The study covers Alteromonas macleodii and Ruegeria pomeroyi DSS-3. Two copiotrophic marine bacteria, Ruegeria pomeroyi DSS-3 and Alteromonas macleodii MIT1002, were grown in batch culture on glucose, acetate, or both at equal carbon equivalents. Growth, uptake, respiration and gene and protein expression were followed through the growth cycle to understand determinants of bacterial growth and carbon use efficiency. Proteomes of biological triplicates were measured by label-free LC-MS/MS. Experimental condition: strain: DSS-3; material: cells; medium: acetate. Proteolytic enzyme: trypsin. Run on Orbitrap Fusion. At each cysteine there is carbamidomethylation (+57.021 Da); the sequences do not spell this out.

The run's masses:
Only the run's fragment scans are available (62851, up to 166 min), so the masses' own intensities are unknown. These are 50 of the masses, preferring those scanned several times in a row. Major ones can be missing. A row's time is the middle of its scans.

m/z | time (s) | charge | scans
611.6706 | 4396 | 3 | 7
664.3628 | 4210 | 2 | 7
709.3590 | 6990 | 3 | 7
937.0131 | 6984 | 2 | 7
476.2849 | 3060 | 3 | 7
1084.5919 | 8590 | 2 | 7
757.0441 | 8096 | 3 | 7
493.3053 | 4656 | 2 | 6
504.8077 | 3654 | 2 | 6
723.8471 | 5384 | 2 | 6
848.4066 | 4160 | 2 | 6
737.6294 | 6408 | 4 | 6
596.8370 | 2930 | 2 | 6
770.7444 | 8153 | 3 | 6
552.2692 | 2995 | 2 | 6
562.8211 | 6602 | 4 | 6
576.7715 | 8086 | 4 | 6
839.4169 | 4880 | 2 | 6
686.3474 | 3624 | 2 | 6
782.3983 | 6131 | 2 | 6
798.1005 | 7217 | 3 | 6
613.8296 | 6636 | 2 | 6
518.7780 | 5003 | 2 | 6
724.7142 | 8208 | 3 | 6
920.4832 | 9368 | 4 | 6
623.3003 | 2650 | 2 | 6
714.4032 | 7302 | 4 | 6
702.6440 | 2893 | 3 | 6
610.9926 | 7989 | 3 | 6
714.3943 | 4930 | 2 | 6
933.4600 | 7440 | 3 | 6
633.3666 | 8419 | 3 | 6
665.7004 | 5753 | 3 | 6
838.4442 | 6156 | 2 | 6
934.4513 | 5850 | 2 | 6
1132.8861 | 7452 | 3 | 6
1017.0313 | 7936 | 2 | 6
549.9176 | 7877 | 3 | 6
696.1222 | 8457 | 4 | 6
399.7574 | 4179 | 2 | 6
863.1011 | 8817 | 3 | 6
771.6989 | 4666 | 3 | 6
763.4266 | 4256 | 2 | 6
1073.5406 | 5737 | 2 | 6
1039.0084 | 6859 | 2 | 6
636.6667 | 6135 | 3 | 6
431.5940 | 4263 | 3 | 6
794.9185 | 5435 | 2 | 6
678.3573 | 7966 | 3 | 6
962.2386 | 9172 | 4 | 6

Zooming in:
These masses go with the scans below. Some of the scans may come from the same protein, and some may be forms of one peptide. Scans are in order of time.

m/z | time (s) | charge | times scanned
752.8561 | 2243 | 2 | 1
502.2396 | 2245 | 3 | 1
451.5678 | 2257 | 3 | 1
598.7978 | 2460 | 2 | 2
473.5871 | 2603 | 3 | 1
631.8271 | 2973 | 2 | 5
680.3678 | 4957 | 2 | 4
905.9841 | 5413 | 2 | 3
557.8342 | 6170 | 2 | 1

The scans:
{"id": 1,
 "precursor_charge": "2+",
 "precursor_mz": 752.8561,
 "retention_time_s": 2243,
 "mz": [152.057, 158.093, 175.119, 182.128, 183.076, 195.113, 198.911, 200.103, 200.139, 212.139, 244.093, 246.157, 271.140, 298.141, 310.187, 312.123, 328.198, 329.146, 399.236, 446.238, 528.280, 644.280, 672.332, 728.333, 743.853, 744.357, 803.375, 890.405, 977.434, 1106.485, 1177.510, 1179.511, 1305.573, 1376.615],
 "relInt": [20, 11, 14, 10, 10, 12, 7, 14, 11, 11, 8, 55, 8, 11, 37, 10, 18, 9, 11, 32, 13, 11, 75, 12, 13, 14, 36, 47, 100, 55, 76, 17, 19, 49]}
Top candidate: KAQAESSMPEAEAR (prob. 99%)
Source protein: Efflux transporter, RND family, MFP subunit (SPO2331, Q5LR01)
What each peak is: 977.434: y9; 1177.510: y11; 672.332: y6; 246.157: y2; 1106.485: y10; 1376.615: y13; 890.405: y8; 310.187: b3-H2O; 803.375: y7; 446.238: y4; 1305.573: y12; 328.198: b3; 200.103: internal AQ; 175.119: y1; 744.357: precursor-H2O^2 13C; 743.853: precursor-H2O^2; 528.280: b5; 399.236: b4; 644.280: y12-H2O^2; 200.139: b2; 298.141: internal PEA; 158.093: y1-NH3; 182.128: b2-H2O; 329.146: internal QAE; 271.140: internal AQA

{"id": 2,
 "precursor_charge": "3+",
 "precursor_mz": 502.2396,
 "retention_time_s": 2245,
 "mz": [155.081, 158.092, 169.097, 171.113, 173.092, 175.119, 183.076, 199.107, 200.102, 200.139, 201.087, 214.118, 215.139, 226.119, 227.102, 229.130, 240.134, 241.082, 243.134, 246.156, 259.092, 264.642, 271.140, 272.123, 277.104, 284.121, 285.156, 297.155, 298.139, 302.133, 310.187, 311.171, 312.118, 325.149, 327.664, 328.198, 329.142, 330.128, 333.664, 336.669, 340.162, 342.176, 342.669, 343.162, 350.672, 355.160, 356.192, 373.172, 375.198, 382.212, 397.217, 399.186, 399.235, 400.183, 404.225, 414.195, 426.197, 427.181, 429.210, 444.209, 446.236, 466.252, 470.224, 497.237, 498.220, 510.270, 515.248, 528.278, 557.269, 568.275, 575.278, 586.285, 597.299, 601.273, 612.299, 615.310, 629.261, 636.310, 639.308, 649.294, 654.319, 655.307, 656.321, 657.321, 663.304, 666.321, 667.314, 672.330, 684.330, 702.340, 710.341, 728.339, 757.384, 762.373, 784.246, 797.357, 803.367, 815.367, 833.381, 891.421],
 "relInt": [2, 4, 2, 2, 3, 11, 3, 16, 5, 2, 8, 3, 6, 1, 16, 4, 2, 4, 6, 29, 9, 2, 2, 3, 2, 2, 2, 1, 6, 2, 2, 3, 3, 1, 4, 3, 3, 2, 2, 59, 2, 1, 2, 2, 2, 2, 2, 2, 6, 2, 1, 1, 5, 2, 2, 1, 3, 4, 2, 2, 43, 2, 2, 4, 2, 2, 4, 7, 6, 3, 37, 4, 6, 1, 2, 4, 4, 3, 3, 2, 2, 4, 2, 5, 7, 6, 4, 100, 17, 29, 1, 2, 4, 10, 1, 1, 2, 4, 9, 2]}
The same neutral mass as scan 1, at another charge and at about the same time. Recurring here: scan 1's b3, b4, b5, y1, y2, y4, y6 and y7.
Top candidate: KAQAESSMPEAEAR (prob. 99%)
Source protein: Efflux transporter, RND family, MFP subunit (SPO2331, Q5LR01)
What each peak is: 672.330: y6; 336.669: y6^2; 446.236: y4; 575.278: y5; 246.156: y2; 702.340: b7; 684.330: b7-H2O; 199.107: internal PE-CO; 227.102: internal PE; 175.119: y1; 833.381: b8; 201.087: internal AE; 528.278: b5; 557.269: y5-H2O; 375.198: y3; 597.299: b6-H2O; 298.139: internal PEA; 200.102: internal AQ; 399.235: b4; 427.181: internal PEAE; 655.307: y6-NH3; 327.664: y6-H2O^2; 615.310: b6; 229.130: y2-NH3; 815.367: b8-H2O; 158.092: y1-NH3; 312.118: internal EAE-H2O; 328.198: b3; 173.092: internal AE-CO; 183.076: internal AE-H2O; 311.171: b3-NH3; 272.123: internal AEA; 343.162: b7-NH3^2; 429.210: y4-NH3; 271.140: internal AQA; 310.187: b3-H2O; 264.642: b5^2; 803.367: y7; 400.183: internal AQAE; 654.319: y6-H2O; 382.212: b4-NH3; 498.220: internal PEAEA; 342.669: b7-H2O^2; 510.270: b5-H2O; 200.139: b2; 330.128: internal EAE
Probably co-isolated: AAAATEAAAEE [z=2] - 214.118: b3; 277.104: y2; 285.156: b4; 515.248: b6; 586.285: b7; 657.321: b8

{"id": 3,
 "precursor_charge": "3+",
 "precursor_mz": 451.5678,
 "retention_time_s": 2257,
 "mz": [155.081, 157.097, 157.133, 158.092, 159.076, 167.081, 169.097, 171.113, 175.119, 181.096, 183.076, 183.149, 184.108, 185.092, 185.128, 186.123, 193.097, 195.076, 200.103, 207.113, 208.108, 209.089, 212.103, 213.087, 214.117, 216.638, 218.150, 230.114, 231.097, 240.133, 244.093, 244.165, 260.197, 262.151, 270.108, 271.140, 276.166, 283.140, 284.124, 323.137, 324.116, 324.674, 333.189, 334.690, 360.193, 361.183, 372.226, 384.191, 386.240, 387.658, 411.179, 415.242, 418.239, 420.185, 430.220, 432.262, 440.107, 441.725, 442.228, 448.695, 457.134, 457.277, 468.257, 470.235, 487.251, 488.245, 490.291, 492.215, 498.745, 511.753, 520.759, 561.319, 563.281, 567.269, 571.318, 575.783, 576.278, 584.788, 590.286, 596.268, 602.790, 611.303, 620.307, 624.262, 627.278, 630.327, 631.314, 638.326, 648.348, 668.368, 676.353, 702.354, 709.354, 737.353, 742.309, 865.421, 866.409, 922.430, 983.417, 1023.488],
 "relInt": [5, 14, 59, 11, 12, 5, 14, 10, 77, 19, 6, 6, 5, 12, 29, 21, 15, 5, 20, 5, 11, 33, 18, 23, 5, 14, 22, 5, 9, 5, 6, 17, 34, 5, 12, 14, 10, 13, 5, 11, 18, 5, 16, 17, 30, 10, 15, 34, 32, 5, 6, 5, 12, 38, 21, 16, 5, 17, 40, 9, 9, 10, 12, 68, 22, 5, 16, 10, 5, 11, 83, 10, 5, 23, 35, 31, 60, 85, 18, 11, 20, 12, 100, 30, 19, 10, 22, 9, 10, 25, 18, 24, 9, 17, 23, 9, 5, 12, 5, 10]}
Top candidate: LAQTGYASETRR (prob. 99%)
Source protein: Efflux transporter, RND family, MFP subunit (SPO2331, Q5LR01)
What each peak is: 620.307: y11^2; 584.788: y10^2; 520.759: y9^2; 175.119: y1; 470.235: y8^2; 576.278: y10-NH3^2; 157.133: a2; 575.783: y10-H2O^2; 360.193: y6^2; 185.128: b2; 702.354: y6-NH3; 213.087: internal ET-H2O; 631.314: y5-NH3; 200.103: internal AQ; 212.103: internal QT-H2O; 441.725: y7^2; 216.638: y3^2; 159.076: internal TG; 922.430: y8-NH3; 611.303: y11-H2O^2; 158.092: y1-NH3; 511.753: y9-H2O^2; 648.348: y5; 630.327: y5-H2O; 1023.488: y9-NH3; 865.421: y7-NH3; 231.097: internal ET; 324.674: y5^2; 415.242: y3-NH3; 230.114: internal QT
Probably co-isolated: SGKVVNTPNAPAAK [z=3] - 218.150: y2; 372.226: b4; 386.240: y4; 457.277: y5; 571.318: y6; 668.368: y7

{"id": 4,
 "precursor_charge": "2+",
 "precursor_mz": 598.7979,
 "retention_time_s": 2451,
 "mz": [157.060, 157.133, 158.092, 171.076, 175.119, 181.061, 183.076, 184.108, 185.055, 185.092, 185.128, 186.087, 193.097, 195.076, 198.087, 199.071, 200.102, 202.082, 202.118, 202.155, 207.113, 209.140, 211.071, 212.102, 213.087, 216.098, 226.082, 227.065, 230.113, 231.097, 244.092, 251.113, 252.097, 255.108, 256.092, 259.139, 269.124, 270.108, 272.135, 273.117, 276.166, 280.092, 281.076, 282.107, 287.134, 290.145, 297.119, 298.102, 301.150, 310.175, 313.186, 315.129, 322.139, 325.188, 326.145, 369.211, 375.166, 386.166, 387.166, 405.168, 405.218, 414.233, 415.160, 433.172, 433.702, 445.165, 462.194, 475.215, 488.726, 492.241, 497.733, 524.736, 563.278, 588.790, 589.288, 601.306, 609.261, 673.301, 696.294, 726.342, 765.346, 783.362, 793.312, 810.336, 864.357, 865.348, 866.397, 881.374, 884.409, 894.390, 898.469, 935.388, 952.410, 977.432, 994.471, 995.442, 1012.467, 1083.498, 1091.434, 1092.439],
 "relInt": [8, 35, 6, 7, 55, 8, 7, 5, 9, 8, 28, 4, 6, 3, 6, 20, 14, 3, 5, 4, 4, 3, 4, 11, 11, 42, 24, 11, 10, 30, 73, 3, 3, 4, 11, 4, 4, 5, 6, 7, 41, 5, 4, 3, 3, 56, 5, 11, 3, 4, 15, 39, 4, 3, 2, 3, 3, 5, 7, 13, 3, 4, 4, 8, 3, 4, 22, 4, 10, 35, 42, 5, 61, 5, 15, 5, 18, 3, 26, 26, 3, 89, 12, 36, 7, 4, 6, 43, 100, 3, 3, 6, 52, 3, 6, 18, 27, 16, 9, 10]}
Against scan 3, this peptide measures about 156.10 Da lighter. Recurring here: scan 3's b2 and y1. Moved by the same mass: scan 3's y5 to 492.241 (y4 here).
Top candidate: LAQTGYASETR (prob. 99%)
Source protein: Efflux transporter, RND family, MFP subunit (SPO2331, Q5LR01)
What each peak is: 884.409: y8; 783.362: y7; 563.278: y5; 175.119: y1; 497.733: y9-H2O^2; 276.166: y2; 492.241: y4; 157.133: a2; 231.097: internal ET; 185.128: b2; 1012.467: y9; 726.342: y6; 995.442: y9-NH3; 1083.498: y10; 313.186: b3; 200.102: internal AQ; 212.102: internal QT-H2O; 213.087: internal ET-H2O; 230.113: internal QT; 866.397: y8-H2O; 158.092: y1-NH3; 202.118: internal QT-CO; 322.139: internal TGY; 259.139: y2-NH3; 475.215: y4-NH3; 414.233: b4; 269.124: internal QTG-H2O; 301.150: internal AQT; 287.134: internal QTG; 765.346: y7-H2O; 433.702: y8-H2O^2
Probably co-isolated: NEAANSFGDDR [z=2] - 244.092: b2; 290.145: y2; 315.129: b3; 386.166: b4; 462.194: y4; 609.261: y5; 696.294: y6; 810.336: y7; 881.374: y8; 952.410: y9

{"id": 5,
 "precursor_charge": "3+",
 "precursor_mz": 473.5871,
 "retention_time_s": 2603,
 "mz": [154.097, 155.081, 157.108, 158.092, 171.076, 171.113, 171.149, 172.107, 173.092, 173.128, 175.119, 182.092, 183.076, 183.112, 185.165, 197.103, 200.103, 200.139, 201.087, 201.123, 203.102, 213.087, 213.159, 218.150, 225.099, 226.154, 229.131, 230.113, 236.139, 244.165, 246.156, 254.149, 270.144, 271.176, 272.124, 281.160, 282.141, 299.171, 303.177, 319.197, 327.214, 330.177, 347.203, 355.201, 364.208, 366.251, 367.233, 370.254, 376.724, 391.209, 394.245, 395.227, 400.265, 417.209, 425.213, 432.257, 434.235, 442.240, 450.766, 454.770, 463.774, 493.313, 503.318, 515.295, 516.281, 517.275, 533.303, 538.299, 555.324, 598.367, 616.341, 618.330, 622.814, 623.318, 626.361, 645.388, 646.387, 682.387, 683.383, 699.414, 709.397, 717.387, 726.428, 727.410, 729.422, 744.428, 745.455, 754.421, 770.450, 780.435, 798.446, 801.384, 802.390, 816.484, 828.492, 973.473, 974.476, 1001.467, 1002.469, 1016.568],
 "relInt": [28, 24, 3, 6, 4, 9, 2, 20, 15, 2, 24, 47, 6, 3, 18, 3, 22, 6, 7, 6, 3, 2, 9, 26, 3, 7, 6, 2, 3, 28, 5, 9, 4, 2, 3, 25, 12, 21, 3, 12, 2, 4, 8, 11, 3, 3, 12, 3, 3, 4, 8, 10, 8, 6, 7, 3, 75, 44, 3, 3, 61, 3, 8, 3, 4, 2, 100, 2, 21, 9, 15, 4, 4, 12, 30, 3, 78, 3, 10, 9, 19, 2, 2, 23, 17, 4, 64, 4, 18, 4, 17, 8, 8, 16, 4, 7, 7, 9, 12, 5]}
Top candidate: AETTSTVISEPKR (prob. 90%)
Source protein: Efflux transporter, RND family, MFP subunit (SPO2331, Q5LR01)
What each peak is: 175.119: y1; 729.422: y6; 173.092: a2; 616.341: y5; 1001.467: b10-H2O; 400.265: y3; 201.087: b2; 183.076: b2-H2O; 158.092: y1-NH3; 1016.568: y9; 828.492: y7; 622.814: b12^2; 157.108: y1-H2O
Probably co-isolated: RGIDLATAK [z=2] - 218.150: y2; 319.197: y3; 327.214: b3; 442.240: b4; 503.318: y5; 555.324: b5; 626.361: b6; 727.410: b7; 798.446: b8

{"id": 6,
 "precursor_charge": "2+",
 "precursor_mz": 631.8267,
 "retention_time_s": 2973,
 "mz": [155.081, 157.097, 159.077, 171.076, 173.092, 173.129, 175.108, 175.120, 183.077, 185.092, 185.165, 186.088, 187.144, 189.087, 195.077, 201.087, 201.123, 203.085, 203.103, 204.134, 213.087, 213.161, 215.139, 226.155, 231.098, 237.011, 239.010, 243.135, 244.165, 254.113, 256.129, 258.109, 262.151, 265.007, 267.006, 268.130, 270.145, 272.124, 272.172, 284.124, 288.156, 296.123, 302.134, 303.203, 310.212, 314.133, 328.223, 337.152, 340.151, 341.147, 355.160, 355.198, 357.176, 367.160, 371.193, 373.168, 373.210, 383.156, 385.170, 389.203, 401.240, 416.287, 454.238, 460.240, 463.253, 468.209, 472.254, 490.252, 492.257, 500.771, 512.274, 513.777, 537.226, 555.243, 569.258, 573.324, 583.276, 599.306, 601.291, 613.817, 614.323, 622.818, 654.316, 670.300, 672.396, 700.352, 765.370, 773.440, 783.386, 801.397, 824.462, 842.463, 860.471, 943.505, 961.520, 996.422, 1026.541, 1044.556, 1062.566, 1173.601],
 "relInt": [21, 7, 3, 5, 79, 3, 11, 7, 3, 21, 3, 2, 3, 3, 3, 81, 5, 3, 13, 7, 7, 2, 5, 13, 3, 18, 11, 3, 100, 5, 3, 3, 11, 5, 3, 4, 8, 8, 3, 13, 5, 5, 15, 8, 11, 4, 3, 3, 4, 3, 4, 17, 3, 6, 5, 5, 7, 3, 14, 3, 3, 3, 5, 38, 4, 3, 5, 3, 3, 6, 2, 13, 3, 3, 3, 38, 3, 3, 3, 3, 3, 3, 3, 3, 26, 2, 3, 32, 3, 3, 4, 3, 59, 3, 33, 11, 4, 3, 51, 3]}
Relative to scan 5, this peptide measures about 156.10 Da lighter. Shared peaks include scan 5's b2. Moved by the same mass: that scan's y3 to 244.165 (y2 here), y5 to 460.240 (y4 here), y6 to 573.324 (y5 here), y7 to 672.396 (y6 here), y9 to 860.471 (y8 here).
Top candidate: AETTSTVISEPK (prob. 99%)
Source protein: Efflux transporter, RND family, MFP subunit (SPO2331, Q5LR01)
What each peak is: 244.165: y2; 201.087: b2; 173.092: a2; 860.471: y8; 1062.566: y10; 573.324: y5; 460.240: y4; 961.520: y9; 773.440: y7; 672.396: y6; 185.092: internal TT-H2O; 355.198: y3-H2O; 302.134: b3; 385.170: b4-H2O; 284.124: b3-H2O; 226.155: y2-H2O; 203.103: internal TT; 175.108: internal TT-CO; 270.145: internal STV-H2O; 213.087: internal ET-H2O; 373.210: y3; 288.156: internal STV; 171.076: internal TS-H2O; 201.123: internal TV; 296.123: internal SEP-H2O; 472.254: y9-H2O^2; 314.133: internal SEP; 401.240: internal STVI; 185.165: internal VI-CO; 189.087: internal TS; 943.505: y9-H2O; 389.203: internal TSTV; 1044.556: y10-H2O; 231.098: internal ET; 1173.601: y11-H2O; 183.077: b2-H2O; 173.129: internal TV-CO; 622.818: precursor-H2O^2; 842.463: y8-H2O; 213.161: internal VI

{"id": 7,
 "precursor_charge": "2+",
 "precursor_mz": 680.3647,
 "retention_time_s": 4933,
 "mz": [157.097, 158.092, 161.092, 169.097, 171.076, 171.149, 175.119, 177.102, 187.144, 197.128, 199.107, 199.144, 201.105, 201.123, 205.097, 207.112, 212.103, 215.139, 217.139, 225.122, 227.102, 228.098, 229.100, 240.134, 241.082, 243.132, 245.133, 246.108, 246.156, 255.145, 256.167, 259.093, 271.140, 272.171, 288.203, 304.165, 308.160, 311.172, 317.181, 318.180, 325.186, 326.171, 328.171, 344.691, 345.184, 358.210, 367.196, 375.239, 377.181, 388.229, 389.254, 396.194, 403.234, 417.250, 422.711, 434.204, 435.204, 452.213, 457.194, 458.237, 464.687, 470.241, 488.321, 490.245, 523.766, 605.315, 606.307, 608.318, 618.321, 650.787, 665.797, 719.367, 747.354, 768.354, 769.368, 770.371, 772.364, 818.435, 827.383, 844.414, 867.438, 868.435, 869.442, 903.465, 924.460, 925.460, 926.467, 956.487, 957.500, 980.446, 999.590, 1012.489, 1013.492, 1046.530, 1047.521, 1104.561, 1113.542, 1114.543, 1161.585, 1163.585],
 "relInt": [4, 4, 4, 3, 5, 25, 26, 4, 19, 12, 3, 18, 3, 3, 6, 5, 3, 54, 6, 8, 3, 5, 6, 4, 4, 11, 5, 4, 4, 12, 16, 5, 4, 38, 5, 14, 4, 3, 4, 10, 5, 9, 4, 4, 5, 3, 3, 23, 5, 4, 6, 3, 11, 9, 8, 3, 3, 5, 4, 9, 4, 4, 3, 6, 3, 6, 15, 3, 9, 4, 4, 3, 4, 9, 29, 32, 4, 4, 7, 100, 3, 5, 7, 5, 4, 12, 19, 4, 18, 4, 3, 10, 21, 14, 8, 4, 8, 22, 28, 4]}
Top candidate: VVGFIPETEVNR (prob. 99%)
Source protein: Efflux transporter, RND family, MFP subunit (SPO2331, Q5LR01)
What each peak is: 844.414: y7; 1161.585: y10; 175.119: y1; 171.149: a2; 375.239: a4; 199.144: b2; 957.500: y8; 256.167: b3; 304.165: internal VGF; 403.234: b4; 318.180: internal GFI; 618.321: y5; 417.250: internal VGFI; 422.711: y7^2; 827.383: y7-NH3; 388.229: y3; 158.092: y1-NH3; 470.241: y8-H2O^2; 1104.561: y9; 747.354: y6; 457.194: internal PETE; 358.210: internal FIP

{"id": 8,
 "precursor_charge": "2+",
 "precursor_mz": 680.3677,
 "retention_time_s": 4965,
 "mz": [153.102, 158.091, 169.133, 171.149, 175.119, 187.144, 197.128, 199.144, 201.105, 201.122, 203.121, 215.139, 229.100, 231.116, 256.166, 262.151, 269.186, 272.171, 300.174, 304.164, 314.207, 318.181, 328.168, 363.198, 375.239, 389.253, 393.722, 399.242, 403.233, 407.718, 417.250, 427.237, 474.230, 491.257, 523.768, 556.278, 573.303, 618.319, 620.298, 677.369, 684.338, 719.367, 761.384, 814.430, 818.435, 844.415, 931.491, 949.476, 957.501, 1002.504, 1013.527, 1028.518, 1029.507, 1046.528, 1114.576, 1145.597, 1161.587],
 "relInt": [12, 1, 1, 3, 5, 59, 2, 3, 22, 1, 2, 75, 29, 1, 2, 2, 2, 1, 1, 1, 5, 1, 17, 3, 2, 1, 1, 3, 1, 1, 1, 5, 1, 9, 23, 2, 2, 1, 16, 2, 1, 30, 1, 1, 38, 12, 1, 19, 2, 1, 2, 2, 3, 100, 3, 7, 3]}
The same precursor as scan 7. Recurring here: scan 7's b2, b3, b4, y1, y5, y7, y8 and y10.
Top candidate: VVGFIPETEVNR (prob. 90%)
Source protein: Efflux transporter, RND family, MFP subunit (SPO2331, Q5LR01)
What each peak is: 844.415: y7; 175.119: y1; 171.149: a2; 1161.587: y10; 199.144: b2; 375.239: a4; 256.166: b3; 957.501: y8; 618.319: y5; 403.233: b4; 158.091: y1-NH3

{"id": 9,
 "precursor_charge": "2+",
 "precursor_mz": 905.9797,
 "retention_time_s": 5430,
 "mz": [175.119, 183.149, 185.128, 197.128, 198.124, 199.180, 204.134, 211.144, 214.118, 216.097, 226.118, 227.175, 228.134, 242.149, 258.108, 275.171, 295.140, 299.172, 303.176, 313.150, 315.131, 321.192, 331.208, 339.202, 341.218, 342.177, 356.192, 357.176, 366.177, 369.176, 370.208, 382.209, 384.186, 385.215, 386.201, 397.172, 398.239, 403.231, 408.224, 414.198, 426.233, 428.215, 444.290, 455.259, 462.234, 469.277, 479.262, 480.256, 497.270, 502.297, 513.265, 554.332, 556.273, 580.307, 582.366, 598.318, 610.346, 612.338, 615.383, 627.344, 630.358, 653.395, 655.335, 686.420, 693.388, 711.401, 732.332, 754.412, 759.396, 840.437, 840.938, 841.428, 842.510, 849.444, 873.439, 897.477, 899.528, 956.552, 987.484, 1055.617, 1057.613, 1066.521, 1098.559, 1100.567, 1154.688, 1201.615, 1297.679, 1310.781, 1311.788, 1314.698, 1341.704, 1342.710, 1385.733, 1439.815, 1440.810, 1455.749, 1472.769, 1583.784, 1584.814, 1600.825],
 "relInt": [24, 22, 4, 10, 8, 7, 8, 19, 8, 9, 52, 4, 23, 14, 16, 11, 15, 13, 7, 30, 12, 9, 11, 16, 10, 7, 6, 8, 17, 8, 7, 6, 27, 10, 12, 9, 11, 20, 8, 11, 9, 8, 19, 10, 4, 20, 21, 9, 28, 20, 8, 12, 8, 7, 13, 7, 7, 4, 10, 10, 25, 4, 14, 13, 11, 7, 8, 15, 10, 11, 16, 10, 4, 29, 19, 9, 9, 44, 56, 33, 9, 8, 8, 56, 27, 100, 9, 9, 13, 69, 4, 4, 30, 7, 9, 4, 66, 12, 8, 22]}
Top candidate: LPQSALTLNNEGELGVR (prob. 90%)
Source protein: Efflux transporter, RND family, MFP subunit (SPO2331, Q5LR01)
What each peak is: 1201.615: y11; 1314.698: y12; 1472.769: y14; 1100.567: y10; 987.484: y9; 226.118: internal PQ; 1385.733: y13; 313.150: internal PQS; 849.444: y16^2; 497.270: b5; 384.186: internal PQSA; 630.358: y6; 175.119: y1; 228.134: internal LN; 1600.825: y15; 183.149: a2; 479.262: b5-H2O; 469.277: a5; 444.290: y4; 873.439: y8; 211.144: b2; 339.202: b3; 840.938: y16-H2O^2 13C; 295.140: internal PQS-H2O; 331.208: y3; 398.239: a4; 693.388: b7-H2O; 840.437: y16-H2O^2; 759.396: y7; 897.477: precursor-NH3^2; 426.233: b4; 321.192: b3-H2O; 216.097: internal QS; 1297.679: y12-NH3; 428.215: y8-H2O^2; 198.124: internal PQ-CO; 357.176: internal GELG; 408.224: b4-H2O; 342.177: internal LNN; 598.318: internal PQSALT; 711.401: b7; 1455.749: y14-NH3; 185.128: internal AL
Probably co-isolated: AAVQEGVVVGGGVALVQAGK [z=2] - 204.134: y2; 242.149: b3; 275.171: y3; 370.208: b4; 403.231: y4; 502.297: y5; 556.273: b6; 615.383: y6; 655.335: b7; 686.420: y7; 754.412: b8; 842.510: y9; 899.528: y10; 956.552: y11; 1055.617: y12; 1154.688: y13; 1310.781: y15; 1439.815: y16

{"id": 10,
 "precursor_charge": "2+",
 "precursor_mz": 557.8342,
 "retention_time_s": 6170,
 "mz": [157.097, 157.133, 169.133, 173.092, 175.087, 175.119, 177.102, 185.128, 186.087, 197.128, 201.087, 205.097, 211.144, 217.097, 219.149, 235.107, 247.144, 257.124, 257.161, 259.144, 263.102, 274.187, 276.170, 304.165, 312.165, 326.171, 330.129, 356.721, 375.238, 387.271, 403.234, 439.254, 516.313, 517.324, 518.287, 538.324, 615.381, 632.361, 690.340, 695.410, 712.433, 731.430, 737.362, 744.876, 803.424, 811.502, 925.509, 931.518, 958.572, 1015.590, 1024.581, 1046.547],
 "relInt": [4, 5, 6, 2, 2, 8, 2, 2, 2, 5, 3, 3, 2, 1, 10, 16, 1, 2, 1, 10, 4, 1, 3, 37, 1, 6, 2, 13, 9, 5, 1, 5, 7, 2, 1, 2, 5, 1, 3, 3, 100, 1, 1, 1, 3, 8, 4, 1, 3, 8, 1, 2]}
Top candidate: VGFVPVELVR (prob. 99%)
Source protein: Efflux transporter, RND family, MFP subunit (SPO2331, Q5LR01)
What each peak is: 712.433: y6; 304.165: b3; 356.721: y6^2; 219.149: internal FV-CO; 375.238: a4; 175.119: y1; 811.502: y7; 1015.590: y9; 516.313: y4; 326.171: internal PVE; 169.133: internal VP-CO; 615.381: y5; 387.271: y3; 197.128: internal VP; 439.254: internal PVEL; 157.097: b2; 695.410: y6-NH3; 958.572: y8; 205.097: internal GF; 276.170: a3; 538.324: internal PVELV; 177.102: internal GF-CO; 257.161: y2-NH3; 403.234: b4; 274.187: y2; 247.144: internal FV
Probably co-isolated: DFAANMVGHVDLSGIK [z=3] - 263.102: b2; 632.361: y6; 731.430: y7; 925.509: y9; 1024.581: y10

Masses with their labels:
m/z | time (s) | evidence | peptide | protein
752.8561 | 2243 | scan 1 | KAQAESSMPEAEAR | Efflux transporter, RND family, MFP subunit (Q5LR01)
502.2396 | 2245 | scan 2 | KAQAESSMPEAEAR | Efflux transporter, RND family, MFP subunit (Q5LR01)
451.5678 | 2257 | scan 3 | LAQTGYASETRR | Efflux transporter, RND family, MFP subunit (Q5LR01)
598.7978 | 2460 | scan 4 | LAQTGYASETR | Efflux transporter, RND family, MFP subunit (Q5LR01)
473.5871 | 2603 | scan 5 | AETTSTVISEPKR | Efflux transporter, RND family, MFP subunit (Q5LR01)
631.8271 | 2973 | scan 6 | AETTSTVISEPK | Efflux transporter, RND family, MFP subunit (Q5LR01)
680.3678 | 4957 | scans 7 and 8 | VVGFIPETEVNR | Efflux transporter, RND family, MFP subunit (Q5LR01)
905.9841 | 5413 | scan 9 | LPQSALTLNNEGELGVR | Efflux transporter, RND family, MFP subunit (Q5LR01)
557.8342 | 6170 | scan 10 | VGFVPVELVR | Efflux transporter, RND family, MFP subunit (Q5LR01)

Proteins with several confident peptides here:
- Scans 1, 2, 3, 4, 5, 6, 7, 8, 9 and 10: 8 peptides of Efflux transporter, RND family, MFP subunit (SPO2331, Q5LR01). These scans cover residues 112-124, 154-167, 188-199, 282-293, 361-377 and 385-394 of its 434 residues.